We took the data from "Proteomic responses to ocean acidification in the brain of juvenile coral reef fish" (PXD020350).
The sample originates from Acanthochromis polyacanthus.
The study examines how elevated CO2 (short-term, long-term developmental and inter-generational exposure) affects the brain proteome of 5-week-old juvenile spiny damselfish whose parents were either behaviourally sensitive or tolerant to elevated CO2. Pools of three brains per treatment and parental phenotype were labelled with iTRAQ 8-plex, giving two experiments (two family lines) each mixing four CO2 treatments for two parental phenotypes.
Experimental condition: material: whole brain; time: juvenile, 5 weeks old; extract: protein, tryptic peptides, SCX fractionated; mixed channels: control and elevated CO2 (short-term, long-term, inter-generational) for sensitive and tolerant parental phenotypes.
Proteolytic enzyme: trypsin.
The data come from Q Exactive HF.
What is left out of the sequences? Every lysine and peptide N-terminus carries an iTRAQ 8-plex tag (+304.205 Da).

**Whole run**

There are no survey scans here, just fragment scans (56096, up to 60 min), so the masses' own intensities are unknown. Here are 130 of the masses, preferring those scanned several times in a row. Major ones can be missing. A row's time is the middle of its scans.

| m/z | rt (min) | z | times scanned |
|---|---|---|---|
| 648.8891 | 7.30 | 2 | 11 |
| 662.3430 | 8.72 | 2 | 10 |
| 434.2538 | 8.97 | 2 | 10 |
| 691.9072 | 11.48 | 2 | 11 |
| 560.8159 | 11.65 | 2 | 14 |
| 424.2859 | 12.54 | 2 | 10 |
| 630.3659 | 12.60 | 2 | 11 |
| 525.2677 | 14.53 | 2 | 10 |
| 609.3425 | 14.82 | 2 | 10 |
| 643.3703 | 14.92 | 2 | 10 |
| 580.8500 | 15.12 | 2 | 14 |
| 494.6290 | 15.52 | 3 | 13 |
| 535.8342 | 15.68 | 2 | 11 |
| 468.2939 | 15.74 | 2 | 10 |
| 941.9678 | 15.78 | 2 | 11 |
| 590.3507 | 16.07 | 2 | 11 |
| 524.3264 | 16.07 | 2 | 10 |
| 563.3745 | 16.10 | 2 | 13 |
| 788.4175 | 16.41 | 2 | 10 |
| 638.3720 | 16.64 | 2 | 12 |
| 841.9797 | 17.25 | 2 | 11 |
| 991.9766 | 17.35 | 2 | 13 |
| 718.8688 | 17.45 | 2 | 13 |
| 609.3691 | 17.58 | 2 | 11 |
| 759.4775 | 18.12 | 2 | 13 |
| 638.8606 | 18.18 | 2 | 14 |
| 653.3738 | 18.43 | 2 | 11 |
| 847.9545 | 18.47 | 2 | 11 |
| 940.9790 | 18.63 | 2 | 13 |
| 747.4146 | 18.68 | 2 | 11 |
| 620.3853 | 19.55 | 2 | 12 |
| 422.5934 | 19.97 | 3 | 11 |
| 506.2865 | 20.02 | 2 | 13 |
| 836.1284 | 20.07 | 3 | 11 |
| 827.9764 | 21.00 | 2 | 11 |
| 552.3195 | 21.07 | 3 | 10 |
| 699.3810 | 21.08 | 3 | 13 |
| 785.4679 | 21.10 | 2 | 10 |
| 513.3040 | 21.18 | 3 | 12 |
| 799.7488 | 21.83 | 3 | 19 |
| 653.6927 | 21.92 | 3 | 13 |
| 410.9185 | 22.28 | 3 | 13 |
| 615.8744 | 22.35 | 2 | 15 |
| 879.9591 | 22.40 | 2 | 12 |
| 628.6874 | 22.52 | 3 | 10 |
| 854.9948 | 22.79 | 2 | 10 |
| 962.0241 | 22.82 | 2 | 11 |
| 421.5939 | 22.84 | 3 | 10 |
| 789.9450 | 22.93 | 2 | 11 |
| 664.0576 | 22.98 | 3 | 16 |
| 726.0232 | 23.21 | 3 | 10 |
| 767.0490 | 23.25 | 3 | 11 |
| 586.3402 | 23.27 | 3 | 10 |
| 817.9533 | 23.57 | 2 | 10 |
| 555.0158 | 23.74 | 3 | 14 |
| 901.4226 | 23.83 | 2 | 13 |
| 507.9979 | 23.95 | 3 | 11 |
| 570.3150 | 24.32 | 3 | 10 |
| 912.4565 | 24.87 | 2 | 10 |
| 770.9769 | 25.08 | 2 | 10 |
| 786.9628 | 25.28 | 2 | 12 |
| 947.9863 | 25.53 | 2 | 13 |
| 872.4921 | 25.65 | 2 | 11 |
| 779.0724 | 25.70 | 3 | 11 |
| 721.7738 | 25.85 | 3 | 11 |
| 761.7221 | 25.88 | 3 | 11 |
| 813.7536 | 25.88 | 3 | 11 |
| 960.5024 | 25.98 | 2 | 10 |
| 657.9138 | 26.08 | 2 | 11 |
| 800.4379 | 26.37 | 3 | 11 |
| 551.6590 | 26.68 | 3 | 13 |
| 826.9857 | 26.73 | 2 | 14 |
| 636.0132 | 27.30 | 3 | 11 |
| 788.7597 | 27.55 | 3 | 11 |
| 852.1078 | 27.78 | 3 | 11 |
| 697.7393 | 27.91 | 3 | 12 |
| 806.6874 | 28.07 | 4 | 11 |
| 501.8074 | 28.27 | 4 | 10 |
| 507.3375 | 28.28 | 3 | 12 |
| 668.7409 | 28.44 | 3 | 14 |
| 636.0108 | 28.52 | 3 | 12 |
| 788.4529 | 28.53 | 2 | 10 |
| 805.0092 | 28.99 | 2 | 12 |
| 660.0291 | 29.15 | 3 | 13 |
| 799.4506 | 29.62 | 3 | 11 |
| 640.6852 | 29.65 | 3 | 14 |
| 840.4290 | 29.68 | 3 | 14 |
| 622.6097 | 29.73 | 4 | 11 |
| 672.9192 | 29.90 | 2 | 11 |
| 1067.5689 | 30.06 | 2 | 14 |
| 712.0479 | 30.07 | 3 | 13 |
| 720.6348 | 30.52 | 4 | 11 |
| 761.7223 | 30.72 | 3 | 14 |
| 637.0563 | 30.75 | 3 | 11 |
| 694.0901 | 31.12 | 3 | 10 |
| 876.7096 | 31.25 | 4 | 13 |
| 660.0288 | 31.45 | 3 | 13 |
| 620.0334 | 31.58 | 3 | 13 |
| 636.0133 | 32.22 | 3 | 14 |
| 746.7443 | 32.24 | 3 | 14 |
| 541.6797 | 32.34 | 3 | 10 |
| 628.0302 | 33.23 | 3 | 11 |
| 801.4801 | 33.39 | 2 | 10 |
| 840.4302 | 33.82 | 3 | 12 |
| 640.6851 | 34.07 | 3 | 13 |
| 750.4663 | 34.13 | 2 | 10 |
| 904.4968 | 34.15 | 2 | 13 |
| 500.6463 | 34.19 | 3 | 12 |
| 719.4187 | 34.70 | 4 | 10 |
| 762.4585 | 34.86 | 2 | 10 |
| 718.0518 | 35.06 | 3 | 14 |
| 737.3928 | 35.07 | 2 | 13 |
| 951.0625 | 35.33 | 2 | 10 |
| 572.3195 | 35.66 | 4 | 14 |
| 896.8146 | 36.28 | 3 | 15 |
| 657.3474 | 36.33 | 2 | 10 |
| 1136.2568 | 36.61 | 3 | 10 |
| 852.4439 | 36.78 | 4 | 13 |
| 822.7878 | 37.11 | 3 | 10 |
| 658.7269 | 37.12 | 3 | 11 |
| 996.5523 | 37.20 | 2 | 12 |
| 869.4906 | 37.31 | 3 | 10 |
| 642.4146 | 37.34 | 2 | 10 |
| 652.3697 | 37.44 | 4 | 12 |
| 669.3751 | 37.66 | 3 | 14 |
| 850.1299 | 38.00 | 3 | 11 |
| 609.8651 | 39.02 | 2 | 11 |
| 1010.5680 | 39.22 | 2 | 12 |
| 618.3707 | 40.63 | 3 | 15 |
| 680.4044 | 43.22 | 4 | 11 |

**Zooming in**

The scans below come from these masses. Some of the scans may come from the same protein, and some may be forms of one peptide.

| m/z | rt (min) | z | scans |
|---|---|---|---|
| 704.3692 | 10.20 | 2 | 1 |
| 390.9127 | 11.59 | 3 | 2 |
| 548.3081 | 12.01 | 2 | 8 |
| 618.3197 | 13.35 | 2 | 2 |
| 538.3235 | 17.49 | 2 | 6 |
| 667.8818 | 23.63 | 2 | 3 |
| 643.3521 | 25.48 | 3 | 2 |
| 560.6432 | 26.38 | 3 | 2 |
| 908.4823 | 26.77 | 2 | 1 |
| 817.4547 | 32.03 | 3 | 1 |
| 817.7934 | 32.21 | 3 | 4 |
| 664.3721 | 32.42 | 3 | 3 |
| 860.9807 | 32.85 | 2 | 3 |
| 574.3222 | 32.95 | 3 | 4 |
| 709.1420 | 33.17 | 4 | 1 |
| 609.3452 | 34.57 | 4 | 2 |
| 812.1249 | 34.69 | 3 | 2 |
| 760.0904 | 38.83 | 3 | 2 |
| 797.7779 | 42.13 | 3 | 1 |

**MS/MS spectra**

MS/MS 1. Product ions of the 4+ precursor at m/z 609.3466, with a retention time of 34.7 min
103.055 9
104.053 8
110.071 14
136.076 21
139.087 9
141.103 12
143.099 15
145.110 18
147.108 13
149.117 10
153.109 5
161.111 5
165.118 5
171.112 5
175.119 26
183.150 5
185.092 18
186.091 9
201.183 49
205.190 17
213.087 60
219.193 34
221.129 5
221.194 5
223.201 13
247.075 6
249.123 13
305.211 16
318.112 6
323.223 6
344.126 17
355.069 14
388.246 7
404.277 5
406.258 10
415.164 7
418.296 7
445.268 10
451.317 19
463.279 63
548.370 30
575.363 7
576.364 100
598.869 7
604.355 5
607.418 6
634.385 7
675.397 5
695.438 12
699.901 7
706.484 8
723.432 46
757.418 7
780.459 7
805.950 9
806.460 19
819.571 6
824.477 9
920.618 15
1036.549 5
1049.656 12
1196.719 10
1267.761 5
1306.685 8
Ranking:
#1 TGLFTPDMAFETIVKR: 0.99
Protein: Interferon-induced GTP-binding protein Mx (A0A3Q1FAY1)
Fragment matches: 576.364 b3, 463.279 b2, 213.087 PD internal, 723.432 b4, 548.370 a3, 175.119 y1, 806.460 b5-H2O, 185.092 PD-CO internal, 344.126 PDM internal, 305.211 intact tag, 920.618 y5, 249.123 FT internal, 695.438 a4, 1049.656 y6, 445.268 b2-H2O, 1196.719 y7, 406.258 b1, 805.950 y11(2+), 824.477 b5, 104.053 immonium M, 706.484 y3, 699.901 y9(2+), 415.164 PDMA internal, 634.385 y8(2+), 598.869 y7(2+), 757.418 y10(2+), 819.571 y4, 607.418 y2, 247.075 DM internal, 318.112 DMA internal, 1267.761 y8, 1036.549 b7, 171.112 GL internal, 221.129 FT-CO internal

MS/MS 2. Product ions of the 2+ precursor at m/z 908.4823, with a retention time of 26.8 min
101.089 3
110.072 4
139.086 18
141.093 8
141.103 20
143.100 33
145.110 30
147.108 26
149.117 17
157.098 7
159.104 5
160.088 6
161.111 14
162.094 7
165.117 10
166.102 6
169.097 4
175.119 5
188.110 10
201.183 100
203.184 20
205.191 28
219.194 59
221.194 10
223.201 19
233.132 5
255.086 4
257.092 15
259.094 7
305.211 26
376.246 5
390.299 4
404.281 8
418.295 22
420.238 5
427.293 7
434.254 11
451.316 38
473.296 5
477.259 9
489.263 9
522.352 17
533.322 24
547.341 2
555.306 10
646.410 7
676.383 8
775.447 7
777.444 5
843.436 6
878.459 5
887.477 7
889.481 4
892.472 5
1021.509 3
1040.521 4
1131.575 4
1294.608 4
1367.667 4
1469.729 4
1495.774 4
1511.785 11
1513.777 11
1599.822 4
Ranking:
#1 LDLMDEGTDAK: 0.99
Protein: Interferon-induced GTP-binding protein Mx (A0A3Q1FAY1)
Fragment matches: 451.316 y1, 305.211 intact tag, 533.322 b2, 418.295 b1, 522.352 y2, 646.410 b3, 892.472 b5, 777.444 b4, 390.299 a1, 1294.608 b9, 1021.509 b6

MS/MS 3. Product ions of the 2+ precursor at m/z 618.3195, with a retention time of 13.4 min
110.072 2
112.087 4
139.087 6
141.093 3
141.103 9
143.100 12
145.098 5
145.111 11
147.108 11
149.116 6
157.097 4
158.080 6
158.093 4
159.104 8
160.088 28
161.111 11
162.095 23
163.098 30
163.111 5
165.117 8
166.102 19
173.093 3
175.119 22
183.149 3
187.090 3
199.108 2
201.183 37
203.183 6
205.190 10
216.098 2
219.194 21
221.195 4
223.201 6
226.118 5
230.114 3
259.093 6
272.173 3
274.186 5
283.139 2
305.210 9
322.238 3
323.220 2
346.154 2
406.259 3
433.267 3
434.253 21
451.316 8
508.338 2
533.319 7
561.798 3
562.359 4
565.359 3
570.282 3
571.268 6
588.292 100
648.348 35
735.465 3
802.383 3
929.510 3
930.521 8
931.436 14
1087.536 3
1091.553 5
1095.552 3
Ranking:
#1 EVDPQGMR: 0.98
Protein: Interferon-induced GTP-binding protein Mx (A0A3Q1FAY1)
Fragment matches: 588.292 y5, 648.348 b3, 175.119 y1, 434.253 b1, 305.210 intact tag, 533.319 b2, 571.268 y5-NH3, 158.093 y1-NH3, 112.087 immonium R-NH3, 802.383 y7, 406.259 a1, 346.154 y3-NH3, 283.139 PQG internal

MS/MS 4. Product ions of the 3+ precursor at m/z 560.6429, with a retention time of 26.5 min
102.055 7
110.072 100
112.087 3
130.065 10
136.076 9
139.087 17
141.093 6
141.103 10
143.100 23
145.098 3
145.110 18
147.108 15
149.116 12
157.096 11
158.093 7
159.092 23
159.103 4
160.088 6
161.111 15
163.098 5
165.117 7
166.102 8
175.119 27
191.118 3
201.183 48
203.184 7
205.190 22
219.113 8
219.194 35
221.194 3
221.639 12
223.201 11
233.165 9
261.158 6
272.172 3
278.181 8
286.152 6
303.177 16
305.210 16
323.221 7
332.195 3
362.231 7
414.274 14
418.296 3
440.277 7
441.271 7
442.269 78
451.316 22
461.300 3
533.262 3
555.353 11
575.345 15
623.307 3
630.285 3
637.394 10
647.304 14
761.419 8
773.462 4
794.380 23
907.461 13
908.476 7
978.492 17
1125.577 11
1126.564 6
Ranking:
#1 HIFAIFNTEQR: 0.50
#2 HIFALFNTEQR: 0.50
Mass alone cannot separate the I and L versions.
Protein: Interferon-induced GTP-binding protein Mx (A0A3Q1FAY1)
Fragment matches (top candidate): 110.072 immonium H, 442.269 b1, 175.119 y1, 794.380 y6, 978.492 y8, 303.177 y2, 305.210 intact tag, 647.304 y5, 414.274 a1, 907.461 y7, 221.639 b1(2+), 1125.577 y9, 555.353 b2, 233.165 IF-CO internal, 219.113 FA internal, 278.181 b2(2+), 102.055 immonium E, 158.093 y1-NH3, 261.158 IF internal, 286.152 y2-NH3, 773.462 b4, 191.118 FA-CO internal, 533.262 y4, 112.087 immonium R-NH3, 332.195 IFA internal, 630.285 y5-NH3

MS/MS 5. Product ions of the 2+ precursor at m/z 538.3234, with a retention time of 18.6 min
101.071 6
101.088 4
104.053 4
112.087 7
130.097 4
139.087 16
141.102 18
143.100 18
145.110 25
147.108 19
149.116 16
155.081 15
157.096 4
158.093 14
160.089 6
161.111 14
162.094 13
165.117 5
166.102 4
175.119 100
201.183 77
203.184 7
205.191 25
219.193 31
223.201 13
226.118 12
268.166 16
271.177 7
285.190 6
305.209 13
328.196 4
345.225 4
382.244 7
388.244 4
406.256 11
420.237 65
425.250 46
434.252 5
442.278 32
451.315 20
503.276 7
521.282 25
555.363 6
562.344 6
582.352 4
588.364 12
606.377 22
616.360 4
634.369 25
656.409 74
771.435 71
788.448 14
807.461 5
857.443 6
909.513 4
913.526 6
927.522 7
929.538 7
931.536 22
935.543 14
Ranking:
#1 DTLPGLR: 0.99
Protein: Interferon-induced GTP-binding protein Mx (A0A3Q1FAY1)
Fragment matches: 175.119 y1, 656.409 y6, 420.237 b1, 425.250 y4-NH3, 442.278 y4, 634.369 b3, 521.282 b2, 606.377 a3, 268.166 LPG internal, 155.081 PG internal, 788.448 b5, 158.093 y1-NH3, 503.276 b2-H2O, 271.177 y2-NH3, 112.087 immonium R-NH3, 555.363 y5, 616.360 b3-H2O, 328.196 y3-NH3, 345.225 y3

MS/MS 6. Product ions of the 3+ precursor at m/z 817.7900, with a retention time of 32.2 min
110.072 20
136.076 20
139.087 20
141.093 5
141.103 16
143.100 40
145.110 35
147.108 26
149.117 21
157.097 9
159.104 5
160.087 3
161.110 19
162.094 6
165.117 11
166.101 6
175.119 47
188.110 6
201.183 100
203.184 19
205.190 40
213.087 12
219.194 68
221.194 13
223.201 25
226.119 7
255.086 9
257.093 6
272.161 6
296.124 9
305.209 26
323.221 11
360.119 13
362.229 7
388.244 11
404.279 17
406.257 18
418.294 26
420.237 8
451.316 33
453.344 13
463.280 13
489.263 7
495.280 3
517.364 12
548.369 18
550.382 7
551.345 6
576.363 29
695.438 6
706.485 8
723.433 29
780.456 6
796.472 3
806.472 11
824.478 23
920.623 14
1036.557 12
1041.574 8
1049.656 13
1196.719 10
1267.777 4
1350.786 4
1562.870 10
Ranking:
#1 TGLFTPDM[Oxidation]AFETIVKR picked at isotope +1: 0.99
Protein: Interferon-induced GTP-binding protein Mx (A0A3Q1FAY1)
Fragment matches: 175.119 y1, 576.363 b3, 723.433 b4, 305.209 intact tag, 824.478 b5, 548.369 a3, 406.257 b1, 920.623 y5, 1049.656 y6, 360.119 PDM[Oxidation] internal, 463.280 b2, 1036.557 b7, 806.472 b5-H2O, 1562.870 y11-CH4SO, 1196.719 y7, 706.485 y3, 695.438 a4

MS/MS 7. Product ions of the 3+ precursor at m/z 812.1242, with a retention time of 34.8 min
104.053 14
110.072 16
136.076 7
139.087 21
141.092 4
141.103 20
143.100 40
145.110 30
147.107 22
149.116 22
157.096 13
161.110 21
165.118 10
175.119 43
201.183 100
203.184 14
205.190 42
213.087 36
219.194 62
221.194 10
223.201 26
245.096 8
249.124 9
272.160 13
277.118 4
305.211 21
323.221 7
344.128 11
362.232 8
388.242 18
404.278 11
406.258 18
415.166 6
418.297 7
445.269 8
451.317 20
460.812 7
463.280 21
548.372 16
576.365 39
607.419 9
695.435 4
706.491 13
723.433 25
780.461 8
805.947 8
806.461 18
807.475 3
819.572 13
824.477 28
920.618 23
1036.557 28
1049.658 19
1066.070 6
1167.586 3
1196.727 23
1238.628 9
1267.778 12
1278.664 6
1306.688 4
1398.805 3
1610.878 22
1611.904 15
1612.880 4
The same neutral mass as scan 1, at another charge and at about the same time. The peaks in common include that scan's y2, y3, y4, y5, y6, y7, y8 and y11(2+).
Ranking:
#1 TGLFTPDMAFETIVKR: 0.99
Protein: Interferon-induced GTP-binding protein Mx (A0A3Q1FAY1)
Fragment matches: 175.119 y1, 576.365 b3, 1036.557 b7, 824.477 b5, 723.433 b4, 920.618 y5, 1196.727 y7, 1610.878 y11, 463.280 b2, 305.211 intact tag, 1049.658 y6, 406.258 b1, 548.372 a3, 104.053 immonium M, 819.572 y4, 706.491 y3, 1267.778 y8, 344.128 PDM internal, 607.419 y2, 1238.628 b9, 805.947 y11(2+), 445.269 b2-H2O, 460.812 y5(2+), 415.166 PDMA internal, 695.435 a4, 1167.586 b8, 1398.805 y9

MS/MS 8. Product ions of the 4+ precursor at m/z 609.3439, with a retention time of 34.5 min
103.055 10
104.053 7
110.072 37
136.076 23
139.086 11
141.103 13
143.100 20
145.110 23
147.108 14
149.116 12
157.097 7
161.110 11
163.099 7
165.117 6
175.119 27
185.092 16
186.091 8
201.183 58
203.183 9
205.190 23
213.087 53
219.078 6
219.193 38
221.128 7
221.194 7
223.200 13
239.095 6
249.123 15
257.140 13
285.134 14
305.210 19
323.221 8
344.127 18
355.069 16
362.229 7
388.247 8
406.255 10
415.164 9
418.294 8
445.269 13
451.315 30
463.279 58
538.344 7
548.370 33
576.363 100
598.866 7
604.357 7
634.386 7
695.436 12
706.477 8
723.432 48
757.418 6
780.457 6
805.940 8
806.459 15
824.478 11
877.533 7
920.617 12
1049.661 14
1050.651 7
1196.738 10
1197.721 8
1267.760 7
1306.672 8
Same neutral mass as scan 7, at another charge and at about the same time. The peaks in common include that scan's b5, y1, y3, y5, y6, y7, y8 and y11(2+).
Ranking:
#1 TGLFTPDMAFETIVKR: 0.99
Protein: Interferon-induced GTP-binding protein Mx (A0A3Q1FAY1)
Fragment matches: 576.363 b3, 463.279 b2, 723.432 b4, 548.370 a3, 175.119 y1, 305.210 intact tag, 344.127 PDM internal, 806.459 b5-H2O, 1049.661 y6, 445.269 b2-H2O, 920.617 y5, 695.436 a4, 824.478 b5, 406.255 b1, 1196.738 y7, 415.164 PDMA internal, 805.940 y11(2+), 706.477 y3, 598.866 y7(2+), 104.053 immonium M, 634.386 y8(2+), 1267.760 y8, 757.418 y10(2+)

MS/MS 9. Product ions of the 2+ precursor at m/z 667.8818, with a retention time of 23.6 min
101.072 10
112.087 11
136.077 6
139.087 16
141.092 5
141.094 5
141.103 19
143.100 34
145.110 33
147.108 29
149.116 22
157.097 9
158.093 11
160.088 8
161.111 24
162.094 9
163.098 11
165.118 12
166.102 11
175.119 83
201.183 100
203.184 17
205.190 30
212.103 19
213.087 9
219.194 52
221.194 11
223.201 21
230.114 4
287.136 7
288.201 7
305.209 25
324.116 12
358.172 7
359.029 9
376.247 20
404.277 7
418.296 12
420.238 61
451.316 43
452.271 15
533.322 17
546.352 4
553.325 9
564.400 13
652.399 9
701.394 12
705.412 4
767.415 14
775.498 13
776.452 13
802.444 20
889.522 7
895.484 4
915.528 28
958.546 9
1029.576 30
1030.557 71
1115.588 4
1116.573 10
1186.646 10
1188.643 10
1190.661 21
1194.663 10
Ranking:
#1 DITAALAAER: 0.99
Protein: Interferon-induced GTP-binding protein Mx (A0A3Q1FAY1)
Fragment matches: 175.119 y1, 420.238 b1, 915.528 y9, 802.444 y8, 533.322 b2, 776.452 b5, 701.394 y7, 158.093 y1-NH3, 112.087 immonium R-NH3, 287.136 y2-NH3, 358.172 y3-NH3, 889.522 b6, 705.412 b4

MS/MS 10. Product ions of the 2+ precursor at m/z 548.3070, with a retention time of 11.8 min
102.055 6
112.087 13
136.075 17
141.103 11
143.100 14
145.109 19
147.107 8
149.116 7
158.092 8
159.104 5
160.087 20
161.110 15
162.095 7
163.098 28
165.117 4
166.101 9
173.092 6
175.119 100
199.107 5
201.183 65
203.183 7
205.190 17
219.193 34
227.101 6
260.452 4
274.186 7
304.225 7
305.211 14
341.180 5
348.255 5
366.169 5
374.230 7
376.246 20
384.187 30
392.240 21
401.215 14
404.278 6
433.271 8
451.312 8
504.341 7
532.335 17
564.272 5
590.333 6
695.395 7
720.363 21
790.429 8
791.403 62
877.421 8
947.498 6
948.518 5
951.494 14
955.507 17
Ranking:
#1 AGVYPER: 0.98
Protein: Interferon-induced GTP-binding protein Mx (A0A3Q1FAY1)
Fragment matches: 175.119 y1, 384.187 y3-NH3, 720.363 y6, 376.246 b1, 136.075 immonium Y, 532.335 b3, 401.215 y3, 305.211 intact tag, 112.087 immonium R-NH3, 158.092 y1-NH3, 433.271 b2, 504.341 a3, 695.395 b4, 102.055 immonium E, 564.272 y4, 348.255 a1

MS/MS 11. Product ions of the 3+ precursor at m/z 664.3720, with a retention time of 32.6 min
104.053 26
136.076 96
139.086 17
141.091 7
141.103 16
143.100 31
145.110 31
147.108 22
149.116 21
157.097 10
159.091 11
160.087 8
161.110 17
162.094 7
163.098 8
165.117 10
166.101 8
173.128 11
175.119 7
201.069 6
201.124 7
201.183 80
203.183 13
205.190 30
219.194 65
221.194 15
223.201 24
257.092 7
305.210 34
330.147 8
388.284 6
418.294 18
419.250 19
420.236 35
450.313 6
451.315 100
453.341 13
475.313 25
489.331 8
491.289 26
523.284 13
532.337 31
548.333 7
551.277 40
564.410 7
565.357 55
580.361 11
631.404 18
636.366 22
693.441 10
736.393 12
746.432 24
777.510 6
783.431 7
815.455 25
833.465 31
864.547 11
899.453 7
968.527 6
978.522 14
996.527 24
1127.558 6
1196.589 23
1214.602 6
Ranking:
#1 NLVDSYMSIVNK: 0.99
Protein: Interferon-induced GTP-binding protein Mx (A0A3Q1FAY1)
Fragment matches: 451.315 y1, 136.076 immonium Y, 565.357 y2, 305.210 intact tag, 833.465 b5, 532.337 b2, 104.053 immonium M, 815.455 b5-H2O, 996.527 b6, 746.432 b4, 1196.589 b8-H2O, 419.250 b1, 631.404 b3, 978.522 b6-H2O, 864.547 y5, 548.333 y2-NH3, 1127.558 b7, 1214.602 b8, 968.527 a6, 777.510 y4

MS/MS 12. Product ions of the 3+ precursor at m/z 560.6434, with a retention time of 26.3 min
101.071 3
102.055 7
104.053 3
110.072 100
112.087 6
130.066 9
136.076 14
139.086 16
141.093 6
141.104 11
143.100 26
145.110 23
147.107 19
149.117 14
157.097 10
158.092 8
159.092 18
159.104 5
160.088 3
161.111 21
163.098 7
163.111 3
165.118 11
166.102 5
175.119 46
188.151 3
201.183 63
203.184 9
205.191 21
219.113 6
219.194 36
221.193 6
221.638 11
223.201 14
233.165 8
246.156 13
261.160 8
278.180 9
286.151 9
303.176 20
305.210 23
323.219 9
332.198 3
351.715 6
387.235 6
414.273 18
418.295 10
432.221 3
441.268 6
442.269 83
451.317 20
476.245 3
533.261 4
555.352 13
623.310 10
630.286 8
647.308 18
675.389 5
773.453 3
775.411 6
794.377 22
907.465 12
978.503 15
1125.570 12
Ranking:
#1 HIFAIFNTEQR: 0.50
#2 HIFALFNTEQR: 0.50
Mass alone cannot separate the I and L versions.
Protein: Interferon-induced GTP-binding protein Mx (A0A3Q1FAY1)
Fragment matches (top candidate): 110.072 immonium H, 442.269 b1, 175.119 y1, 305.210 intact tag, 794.377 y6, 303.176 y2, 414.273 a1, 647.308 y5, 978.503 y8, 555.352 b2, 907.465 y7, 1125.570 y9, 221.638 b1(2+), 278.180 b2(2+), 286.151 y2-NH3, 233.165 IF-CO internal, 630.286 y5-NH3, 158.092 y1-NH3, 261.160 IF internal, 102.055 immonium E, 351.715 b3(2+), 219.113 FA internal, 112.087 immonium R-NH3, 387.235 b4(2+), 533.261 y4, 773.453 b4, 332.198 IFA internal, 432.221 y3, 101.071 immonium Q

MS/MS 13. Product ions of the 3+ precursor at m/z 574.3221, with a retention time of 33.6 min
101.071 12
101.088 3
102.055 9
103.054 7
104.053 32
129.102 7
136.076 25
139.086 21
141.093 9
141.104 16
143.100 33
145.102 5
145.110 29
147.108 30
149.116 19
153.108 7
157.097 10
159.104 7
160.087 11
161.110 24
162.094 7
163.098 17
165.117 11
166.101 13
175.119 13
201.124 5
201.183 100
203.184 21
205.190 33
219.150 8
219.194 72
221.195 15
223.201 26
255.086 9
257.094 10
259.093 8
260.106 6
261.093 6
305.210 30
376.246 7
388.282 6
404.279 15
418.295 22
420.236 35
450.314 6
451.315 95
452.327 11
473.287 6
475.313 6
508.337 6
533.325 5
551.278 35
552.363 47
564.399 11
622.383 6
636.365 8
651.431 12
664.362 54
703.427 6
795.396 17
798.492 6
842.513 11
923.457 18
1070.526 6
Ranking:
#1 DMLMQFVTK: 0.99
Protein: Interferon-induced GTP-binding protein Mx (A0A3Q1FAY1)
Fragment matches: 451.315 y1, 664.362 b3, 552.363 y2, 420.236 b1, 551.278 b2, 104.053 immonium M, 305.210 intact tag, 923.457 b5, 795.396 b4, 101.071 immonium Q, 651.431 y3, 636.365 a3, 798.492 y4, 1070.526 b6

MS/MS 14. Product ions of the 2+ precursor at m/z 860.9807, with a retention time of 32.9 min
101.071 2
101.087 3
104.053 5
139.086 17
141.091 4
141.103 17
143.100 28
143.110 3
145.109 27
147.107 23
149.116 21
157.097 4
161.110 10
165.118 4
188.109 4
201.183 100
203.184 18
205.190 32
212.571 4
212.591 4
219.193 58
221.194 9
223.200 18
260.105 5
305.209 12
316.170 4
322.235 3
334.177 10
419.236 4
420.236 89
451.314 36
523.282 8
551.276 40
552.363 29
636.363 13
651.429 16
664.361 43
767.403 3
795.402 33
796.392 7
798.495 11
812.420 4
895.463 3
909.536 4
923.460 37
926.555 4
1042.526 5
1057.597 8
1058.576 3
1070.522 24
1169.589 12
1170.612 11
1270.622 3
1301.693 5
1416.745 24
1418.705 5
Same neutral mass as scan 13, at another charge. Recurring here: scan 13's b3, b4, b5, b6, y1, y2, y3 and y4.
Ranking:
#1 DMLMQFVTK: 0.99
Protein: Interferon-induced GTP-binding protein Mx (A0A3Q1FAY1)
Fragment matches: 420.236 b1, 664.361 b3, 551.276 b2, 923.460 b5, 451.314 y1, 795.402 b4, 552.363 y2, 1070.522 b6, 651.429 y3, 636.363 a3, 1169.589 b7, 305.209 intact tag, 798.495 y4, 523.282 a2, 1057.597 y6, 1042.526 a6, 260.105 MQ internal, 104.053 immonium M, 926.555 y5, 909.536 y5-NH3, 895.463 a5, 767.403 a4, 101.071 immonium Q

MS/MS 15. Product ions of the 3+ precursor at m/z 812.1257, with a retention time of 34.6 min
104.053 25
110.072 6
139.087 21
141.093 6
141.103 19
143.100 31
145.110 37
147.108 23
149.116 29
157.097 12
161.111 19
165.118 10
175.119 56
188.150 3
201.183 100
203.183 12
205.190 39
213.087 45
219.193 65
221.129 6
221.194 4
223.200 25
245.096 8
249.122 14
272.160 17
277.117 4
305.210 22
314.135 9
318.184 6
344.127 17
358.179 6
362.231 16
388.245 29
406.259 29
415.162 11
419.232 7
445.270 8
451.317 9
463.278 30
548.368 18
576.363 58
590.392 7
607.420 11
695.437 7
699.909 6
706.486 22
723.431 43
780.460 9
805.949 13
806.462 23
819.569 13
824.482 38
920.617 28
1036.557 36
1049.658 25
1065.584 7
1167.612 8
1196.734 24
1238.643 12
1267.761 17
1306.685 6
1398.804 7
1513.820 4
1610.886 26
Same neutral mass as scan 1, at another charge and at about the same time. Shared peaks include scan 1's y3, y4, y5, y6, y7, y8, y9(2+) and y11(2+).
Ranking:
#1 TGLFTPDMAFETIVKR: 0.99
Protein: Interferon-induced GTP-binding protein Mx (A0A3Q1FAY1)
Fragment matches: 576.363 b3, 175.119 y1, 213.087 PD internal, 723.431 b4, 824.482 b5, 1036.557 b7, 463.278 b2, 406.259 b1, 920.617 y5, 1610.886 y11, 1049.658 y6, 104.053 immonium M, 1196.734 y7, 305.210 intact tag, 706.486 y3, 548.368 a3, 344.127 PDM internal, 1267.761 y8, 249.122 FT internal, 805.949 y11(2+), 819.569 y4, 1238.643 b9, 415.162 PDMA internal, 607.420 y2, 314.135 TPD internal, 1167.612 b8, 445.270 b2-H2O, 1398.804 y9, 695.437 a4, 590.392 y2-NH3, 699.909 y9(2+), 221.129 FT-CO internal, 1513.820 y10, 277.117 FE internal

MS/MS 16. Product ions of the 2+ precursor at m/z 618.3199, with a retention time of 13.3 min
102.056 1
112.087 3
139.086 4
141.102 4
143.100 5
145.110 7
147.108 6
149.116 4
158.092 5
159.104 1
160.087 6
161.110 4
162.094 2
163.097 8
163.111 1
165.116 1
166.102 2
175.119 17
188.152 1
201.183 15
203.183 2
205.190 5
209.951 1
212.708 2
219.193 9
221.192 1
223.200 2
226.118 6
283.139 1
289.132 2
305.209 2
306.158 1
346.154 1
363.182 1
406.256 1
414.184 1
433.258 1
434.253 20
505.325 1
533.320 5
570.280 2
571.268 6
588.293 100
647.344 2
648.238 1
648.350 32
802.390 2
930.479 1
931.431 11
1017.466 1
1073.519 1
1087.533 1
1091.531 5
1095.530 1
Same precursor as scan 3 and at about the same time. The peaks in common include that scan's b1, b2, b3, y1, y5 and y7.
Ranking:
#1 EVDPQGMR: 0.99
Protein: Interferon-induced GTP-binding protein Mx (A0A3Q1FAY1)
Fragment matches: 588.293 y5, 648.350 b3, 434.253 b1, 175.119 y1, 571.268 y5-NH3, 226.118 PQ internal, 533.320 b2, 158.092 y1-NH3, 112.087 immonium R-NH3, 802.390 y7, 289.132 y2-NH3, 363.182 y3, 306.158 y2, 346.154 y3-NH3, 406.256 a1, 930.479 b6, 283.139 PQG internal, 102.056 immonium E, 505.325 a2

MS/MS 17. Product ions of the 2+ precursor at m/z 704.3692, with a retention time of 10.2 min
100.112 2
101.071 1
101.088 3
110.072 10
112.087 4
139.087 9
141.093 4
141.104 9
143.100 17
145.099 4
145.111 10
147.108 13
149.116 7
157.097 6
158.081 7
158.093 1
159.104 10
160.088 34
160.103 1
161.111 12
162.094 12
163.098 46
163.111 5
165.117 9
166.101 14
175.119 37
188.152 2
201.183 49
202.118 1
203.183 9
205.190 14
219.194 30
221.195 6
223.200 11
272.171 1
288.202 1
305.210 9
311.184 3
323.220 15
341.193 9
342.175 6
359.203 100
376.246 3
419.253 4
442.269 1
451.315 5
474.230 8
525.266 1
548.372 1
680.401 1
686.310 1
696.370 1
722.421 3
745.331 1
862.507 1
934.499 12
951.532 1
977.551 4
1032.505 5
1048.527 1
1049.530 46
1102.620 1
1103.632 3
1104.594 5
Ranking:
#1 NFRPDDPSR: 0.99
Protein: Interferon-induced GTP-binding protein Mx (A0A3Q1FAY1)
Fragment matches: 359.203 y3, 1049.530 b6, 175.119 y1, 934.499 b5, 341.193 y3-H2O, 305.210 intact tag, 474.230 y4, 342.175 y3-NH3, 1032.505 b6-NH3, 112.087 immonium R-NH3, 419.253 b1, 722.421 b3, 525.266 b6(2+), 158.093 y1-NH3, 686.310 y6

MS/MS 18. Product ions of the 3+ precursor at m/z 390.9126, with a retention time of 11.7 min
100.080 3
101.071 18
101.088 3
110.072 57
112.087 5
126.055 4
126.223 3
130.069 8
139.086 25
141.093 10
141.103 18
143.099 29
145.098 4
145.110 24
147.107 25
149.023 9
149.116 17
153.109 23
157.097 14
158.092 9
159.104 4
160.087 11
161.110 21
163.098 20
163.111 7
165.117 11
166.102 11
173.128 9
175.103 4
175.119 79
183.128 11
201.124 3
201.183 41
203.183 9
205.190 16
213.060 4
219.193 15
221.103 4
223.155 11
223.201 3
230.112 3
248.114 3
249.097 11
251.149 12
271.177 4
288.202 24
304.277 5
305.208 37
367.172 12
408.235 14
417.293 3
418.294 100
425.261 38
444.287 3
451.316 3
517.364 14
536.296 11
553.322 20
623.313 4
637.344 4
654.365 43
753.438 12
Ranking:
#1 IVTQHIR: 0.99
Protein: Interferon-induced GTP-binding protein Mx (A0A3Q1FAY1)
Fragment matches: 418.294 b1, 175.119 y1, 110.072 immonium H, 654.365 y5, 425.261 y3, 288.202 y2, 553.322 y4, 101.071 immonium Q, 408.235 y3-NH3, 517.364 b2, 251.149 HI internal, 753.438 y6, 367.172 TQH internal, 223.155 HI-CO internal, 536.296 y4-NH3, 158.092 y1-NH3, 173.128 VT-CO internal, 112.087 immonium R-NH3, 271.177 y2-NH3, 637.344 y5-NH3, 230.112 TQ internal, 201.124 VT internal

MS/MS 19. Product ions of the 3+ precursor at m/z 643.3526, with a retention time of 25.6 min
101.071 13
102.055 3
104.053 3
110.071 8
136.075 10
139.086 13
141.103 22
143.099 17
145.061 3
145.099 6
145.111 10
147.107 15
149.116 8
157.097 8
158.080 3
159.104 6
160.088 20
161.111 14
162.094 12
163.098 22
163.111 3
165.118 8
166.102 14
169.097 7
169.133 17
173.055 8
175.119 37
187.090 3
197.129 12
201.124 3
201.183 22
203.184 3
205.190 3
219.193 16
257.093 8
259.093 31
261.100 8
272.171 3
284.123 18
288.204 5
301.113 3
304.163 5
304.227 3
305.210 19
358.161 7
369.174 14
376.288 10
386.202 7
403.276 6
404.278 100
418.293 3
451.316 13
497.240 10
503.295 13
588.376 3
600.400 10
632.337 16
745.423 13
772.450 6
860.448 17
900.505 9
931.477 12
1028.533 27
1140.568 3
Ranking:
#1 VPVGDQPADIESQIR: 0.99
Protein: Interferon-induced GTP-binding protein Mx (A0A3Q1FAY1)
Fragment matches: 404.278 b1, 175.119 y1, 1028.533 y9, 305.210 intact tag, 284.123 PAD internal, 860.448 y7, 632.337 y5, 369.174 PVGD internal, 503.295 y4, 101.071 immonium Q, 745.423 y6, 931.477 y8, 600.400 b3, 376.288 a1, 900.505 b6, 358.161 DIE internal, 772.450 b5, 288.204 y2, 102.055 immonium E, 301.113 GDQ internal

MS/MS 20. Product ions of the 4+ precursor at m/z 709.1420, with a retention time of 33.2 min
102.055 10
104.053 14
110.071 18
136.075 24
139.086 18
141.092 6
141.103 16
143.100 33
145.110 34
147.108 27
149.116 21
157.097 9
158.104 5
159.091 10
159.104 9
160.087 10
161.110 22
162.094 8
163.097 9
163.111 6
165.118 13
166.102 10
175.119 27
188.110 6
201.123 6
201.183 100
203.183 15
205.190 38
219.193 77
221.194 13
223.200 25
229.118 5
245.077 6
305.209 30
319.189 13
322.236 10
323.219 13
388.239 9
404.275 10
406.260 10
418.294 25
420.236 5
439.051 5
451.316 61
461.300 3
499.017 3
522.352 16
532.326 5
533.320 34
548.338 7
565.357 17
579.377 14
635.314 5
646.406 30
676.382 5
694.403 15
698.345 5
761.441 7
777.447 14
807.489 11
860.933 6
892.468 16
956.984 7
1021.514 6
Ranking:
#1 LDLMDEGTDAKDILENK picked at isotope +1: 0.99
Protein: Interferon-induced GTP-binding protein Mx (A0A3Q1FAY1)
Fragment matches: 451.316 y1, 533.320 b2, 646.406 b3, 305.209 intact tag, 418.294 b1, 565.357 y2, 892.468 b5, 694.403 y3, 104.053 immonium M, 777.447 b4, 807.489 y4, 102.055 immonium E, 548.338 y2-NH3, 956.984 b12(2+), 1021.514 b6, 676.382 y3-H2O

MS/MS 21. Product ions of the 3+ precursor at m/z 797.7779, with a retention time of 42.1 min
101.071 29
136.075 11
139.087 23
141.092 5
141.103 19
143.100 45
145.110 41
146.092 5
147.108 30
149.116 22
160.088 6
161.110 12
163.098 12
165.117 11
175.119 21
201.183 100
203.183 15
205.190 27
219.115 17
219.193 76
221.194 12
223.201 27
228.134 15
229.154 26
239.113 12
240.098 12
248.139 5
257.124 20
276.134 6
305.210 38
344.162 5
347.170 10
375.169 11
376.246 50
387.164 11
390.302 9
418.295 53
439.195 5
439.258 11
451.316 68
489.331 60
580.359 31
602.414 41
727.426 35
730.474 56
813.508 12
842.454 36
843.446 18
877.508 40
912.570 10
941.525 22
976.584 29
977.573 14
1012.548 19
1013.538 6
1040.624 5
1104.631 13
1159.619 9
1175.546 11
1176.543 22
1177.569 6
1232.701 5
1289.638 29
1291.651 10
Ranking:
#1 ALLQMVQQFSVDFEK: 0.99
Protein: Interferon-induced GTP-binding protein Mx (A0A3Q1FAY1)
Fragment matches: 451.316 y1, 489.331 b2, 730.474 b4, 376.246 b1, 602.414 b3, 305.210 intact tag, 842.454 y4, 727.426 y3, 580.359 y2, 101.071 immonium Q, 941.525 y5

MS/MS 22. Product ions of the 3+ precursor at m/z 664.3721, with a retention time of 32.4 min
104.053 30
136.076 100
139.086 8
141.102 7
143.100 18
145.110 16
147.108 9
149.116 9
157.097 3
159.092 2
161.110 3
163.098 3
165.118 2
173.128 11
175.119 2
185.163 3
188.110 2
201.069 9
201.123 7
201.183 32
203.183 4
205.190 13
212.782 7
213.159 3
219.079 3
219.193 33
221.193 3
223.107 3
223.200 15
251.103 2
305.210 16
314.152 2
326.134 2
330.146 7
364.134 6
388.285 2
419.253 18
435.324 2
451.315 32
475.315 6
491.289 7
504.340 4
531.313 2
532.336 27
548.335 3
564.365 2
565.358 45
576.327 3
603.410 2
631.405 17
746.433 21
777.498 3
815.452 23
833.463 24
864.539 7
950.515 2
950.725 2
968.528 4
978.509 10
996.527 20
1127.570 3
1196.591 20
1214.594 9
The same precursor as scan 11 and at about the same time. Shared peaks include scan 11's b4, b5, b6, b7, b8, y1, y2 and y5.
Ranking:
#1 NLVDSYMSIVNK: 0.99
Protein: Interferon-induced GTP-binding protein Mx (A0A3Q1FAY1)
Fragment matches: 136.076 immonium Y, 565.358 y2, 451.315 y1, 104.053 immonium M, 532.336 b2, 833.463 b5, 815.452 b5-H2O, 746.433 b4, 1196.591 b8-H2O, 996.527 b6, 419.253 b1, 631.405 b3, 305.210 intact tag, 173.128 SI-CO internal, 978.509 b6-H2O, 1214.594 b8, 201.069 MS-H2O internal, 864.539 y5, 201.123 SI internal, 504.340 a2, 968.528 a6, 1127.570 b7, 223.107 SY-CO internal, 185.163 LV-CO internal, 219.079 MS internal, 213.159 LV internal, 548.335 y2-NH3, 603.410 a3, 251.103 SY internal

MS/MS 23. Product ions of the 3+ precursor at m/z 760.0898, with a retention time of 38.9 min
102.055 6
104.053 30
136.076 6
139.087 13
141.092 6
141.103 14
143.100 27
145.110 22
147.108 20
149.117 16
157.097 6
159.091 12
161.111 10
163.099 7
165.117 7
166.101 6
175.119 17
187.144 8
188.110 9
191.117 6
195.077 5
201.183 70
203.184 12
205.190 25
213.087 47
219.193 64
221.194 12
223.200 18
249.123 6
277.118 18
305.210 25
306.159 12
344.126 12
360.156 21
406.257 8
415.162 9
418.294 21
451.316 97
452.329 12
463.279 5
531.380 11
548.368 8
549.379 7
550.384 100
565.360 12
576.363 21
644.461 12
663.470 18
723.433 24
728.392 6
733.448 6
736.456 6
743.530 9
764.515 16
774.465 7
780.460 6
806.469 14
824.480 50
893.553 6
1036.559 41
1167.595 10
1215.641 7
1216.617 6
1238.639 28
Relative to scan 8, the neutral mass is about 156.10 Da lighter. Shared peaks include that scan's b1, b2, b3, b4 and b5. Shifted by that mass: scan 8's y3 to 550.384 (y2 here), y5 to 764.515 (y4 here), y6 to 893.553 (y5 here).
Ranking:
#1 TGLFTPDMAFETIVK: 0.99
Protein: Interferon-induced GTP-binding protein Mx (A0A3Q1FAY1)
Fragment matches: 550.384 y2, 451.316 y1, 824.480 b5, 213.087 PD internal, 1036.559 b7, 104.053 immonium M, 1238.639 b9, 305.210 intact tag, 723.433 b4, 576.363 b3, 277.118 FE internal, 663.470 y3, 764.515 y4, 806.469 b5-H2O, 344.126 PDM internal, 1167.595 b8, 415.162 PDMA internal, 548.368 a3, 406.257 b1, 102.055 immonium E, 893.553 y5, 249.123 FT internal, 463.279 b2

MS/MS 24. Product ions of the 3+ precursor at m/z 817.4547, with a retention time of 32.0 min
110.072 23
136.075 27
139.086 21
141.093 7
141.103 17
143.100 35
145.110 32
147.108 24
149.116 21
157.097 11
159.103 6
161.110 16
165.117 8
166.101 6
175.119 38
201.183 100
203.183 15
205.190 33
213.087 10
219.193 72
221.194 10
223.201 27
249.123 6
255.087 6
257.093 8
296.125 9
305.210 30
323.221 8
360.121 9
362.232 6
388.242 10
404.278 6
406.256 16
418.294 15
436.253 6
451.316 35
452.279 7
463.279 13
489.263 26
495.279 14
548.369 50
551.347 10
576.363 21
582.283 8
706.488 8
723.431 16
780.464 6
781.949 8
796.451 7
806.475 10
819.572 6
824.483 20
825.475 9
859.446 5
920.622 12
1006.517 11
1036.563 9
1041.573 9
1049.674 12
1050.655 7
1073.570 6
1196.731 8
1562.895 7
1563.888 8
Against scan 1, this peptide measures about 15.98 Da heavier. The peaks in common include scan 1's b5, b7, y1, y3, y4, y5, y6 and y7.
Ranking:
#1 TGLFTPDM[Oxidation]AFETIVKR: 0.99
Protein: Interferon-induced GTP-binding protein Mx (A0A3Q1FAY1)
Fragment matches: 548.369 a3, 175.119 y1, 305.210 intact tag, 576.363 b3, 824.483 b5, 723.431 b4, 406.256 b1, 463.279 b2, 1049.674 y6, 920.622 y5, 806.475 b5-H2O, 1036.563 b7, 360.121 PDM[Oxidation] internal, 1196.731 y7, 706.488 y3, 819.572 y4

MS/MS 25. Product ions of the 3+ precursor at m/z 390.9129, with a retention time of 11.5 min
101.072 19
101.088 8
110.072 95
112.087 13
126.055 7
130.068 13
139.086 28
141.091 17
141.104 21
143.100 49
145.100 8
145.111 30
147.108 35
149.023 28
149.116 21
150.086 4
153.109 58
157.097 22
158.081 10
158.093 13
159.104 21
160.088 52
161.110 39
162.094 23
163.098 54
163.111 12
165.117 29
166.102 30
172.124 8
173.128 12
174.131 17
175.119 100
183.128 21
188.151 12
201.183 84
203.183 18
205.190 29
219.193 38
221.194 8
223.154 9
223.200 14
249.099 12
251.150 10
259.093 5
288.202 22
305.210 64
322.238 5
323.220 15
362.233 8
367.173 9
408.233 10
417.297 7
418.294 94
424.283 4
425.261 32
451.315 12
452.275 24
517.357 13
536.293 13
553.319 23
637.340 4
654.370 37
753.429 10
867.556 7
Same precursor as scan 18 and at about the same time. Recurring here: scan 18's b1, b2, y1, y2, y3, y4, y5 and y6.
Ranking:
#1 IVTQHIR: 0.99
Protein: Interferon-induced GTP-binding protein Mx (A0A3Q1FAY1)
Fragment matches: 175.119 y1, 110.072 immonium H, 418.294 b1, 305.210 intact tag, 654.370 y5, 425.261 y3, 553.319 y4, 288.202 y2, 101.072 immonium Q, 536.293 y4-NH3, 112.087 immonium R-NH3, 158.093 y1-NH3, 517.357 b2, 753.429 y6, 408.233 y3-NH3, 367.173 TQH internal, 637.340 y5-NH3

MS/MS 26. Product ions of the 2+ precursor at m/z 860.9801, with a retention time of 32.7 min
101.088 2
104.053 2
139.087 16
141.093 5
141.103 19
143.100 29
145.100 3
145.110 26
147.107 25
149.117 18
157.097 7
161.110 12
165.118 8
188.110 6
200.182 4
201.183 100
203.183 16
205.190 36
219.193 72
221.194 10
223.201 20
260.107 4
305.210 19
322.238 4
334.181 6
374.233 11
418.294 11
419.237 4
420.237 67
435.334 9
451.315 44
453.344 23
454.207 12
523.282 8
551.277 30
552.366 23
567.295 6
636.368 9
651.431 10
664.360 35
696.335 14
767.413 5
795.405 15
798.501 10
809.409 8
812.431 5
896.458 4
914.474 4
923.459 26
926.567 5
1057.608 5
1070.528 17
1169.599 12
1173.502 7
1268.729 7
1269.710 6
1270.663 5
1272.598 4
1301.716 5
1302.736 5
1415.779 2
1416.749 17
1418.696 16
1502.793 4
Same neutral mass as scan 13, in a different charge state. Recurring here: scan 13's b3, b4, b5, b6, y1, y2, y3 and y4.
Ranking:
#1 DMLMQFVTK: 0.99
Protein: Interferon-induced GTP-binding protein Mx (A0A3Q1FAY1)
Fragment matches: 420.237 b1, 451.315 y1, 664.360 b3, 551.277 b2, 923.459 b5, 552.366 y2, 305.210 intact tag, 1070.528 b6, 795.405 b4, 1169.599 b7, 651.431 y3, 798.501 y4, 636.368 a3, 523.282 a2, 1057.608 y6, 1301.716 y8, 926.567 y5, 1270.663 b8, 104.053 immonium M

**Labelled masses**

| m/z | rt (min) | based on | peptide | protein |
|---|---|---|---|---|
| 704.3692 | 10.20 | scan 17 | NFRPDDPSR | Interferon-induced GTP-binding protein Mx (A0A3Q1FAY1) |
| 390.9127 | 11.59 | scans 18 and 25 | IVTQHIR | Interferon-induced GTP-binding protein Mx (A0A3Q1FAY1) |
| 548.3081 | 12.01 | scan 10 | AGVYPER | Interferon-induced GTP-binding protein Mx (A0A3Q1FAY1) |
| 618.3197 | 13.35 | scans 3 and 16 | EVDPQGMR | Interferon-induced GTP-binding protein Mx (A0A3Q1FAY1) |
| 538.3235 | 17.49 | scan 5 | DTLPGLR | Interferon-induced GTP-binding protein Mx (A0A3Q1FAY1) |
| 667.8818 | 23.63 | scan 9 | DITAALAAER | Interferon-induced GTP-binding protein Mx (A0A3Q1FAY1) |
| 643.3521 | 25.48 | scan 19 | VPVGDQPADIESQIR | Interferon-induced GTP-binding protein Mx (A0A3Q1FAY1) |
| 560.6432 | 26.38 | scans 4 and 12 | HIFAIFNTEQR (I or L uncertain) | Interferon-induced GTP-binding protein Mx (A0A3Q1FAY1) |
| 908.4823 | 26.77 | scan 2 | LDLMDEGTDAK | Interferon-induced GTP-binding protein Mx (A0A3Q1FAY1) |
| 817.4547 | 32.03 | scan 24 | TGLFTPDM[Oxidation]AFETIVKR | Interferon-induced GTP-binding protein Mx (A0A3Q1FAY1) |
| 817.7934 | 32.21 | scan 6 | TGLFTPDM[Oxidation]AFETIVKR picked at isotope +1 | Interferon-induced GTP-binding protein Mx (A0A3Q1FAY1) |
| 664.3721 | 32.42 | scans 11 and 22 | NLVDSYMSIVNK | Interferon-induced GTP-binding protein Mx (A0A3Q1FAY1) |
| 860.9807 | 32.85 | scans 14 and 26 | DMLMQFVTK | Interferon-induced GTP-binding protein Mx (A0A3Q1FAY1) |
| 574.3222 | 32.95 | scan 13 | DMLMQFVTK | Interferon-induced GTP-binding protein Mx (A0A3Q1FAY1) |
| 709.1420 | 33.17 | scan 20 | LDLMDEGTDAKDILENK picked at isotope +1 | Interferon-induced GTP-binding protein Mx (A0A3Q1FAY1) |
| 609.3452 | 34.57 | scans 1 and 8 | TGLFTPDMAFETIVKR | Interferon-induced GTP-binding protein Mx (A0A3Q1FAY1) |
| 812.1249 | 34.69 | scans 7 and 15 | TGLFTPDMAFETIVKR | Interferon-induced GTP-binding protein Mx (A0A3Q1FAY1) |
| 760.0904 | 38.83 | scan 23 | TGLFTPDMAFETIVK | Interferon-induced GTP-binding protein Mx (A0A3Q1FAY1) |
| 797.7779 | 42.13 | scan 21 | ALLQMVQQFSVDFEK | Interferon-induced GTP-binding protein Mx (A0A3Q1FAY1) |

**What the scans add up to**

- Scans 1, 2, 3, 4, 5, 6, 7, 8, 9, 10, 11, 12, 13, 14, 15, 16, 17, 18, 19, 20, 21, 22, 23, 24, 25 and 26: 15 peptides of Interferon-induced GTP-binding protein Mx (A0A3Q1FAY1). These scans cover residues 143-166, 192-199, 207-223, 247-256, 291-297, 316-324, 328-342, 400-415, 459-465, 584-594, 623-629 and 665-676 of its 851 residues.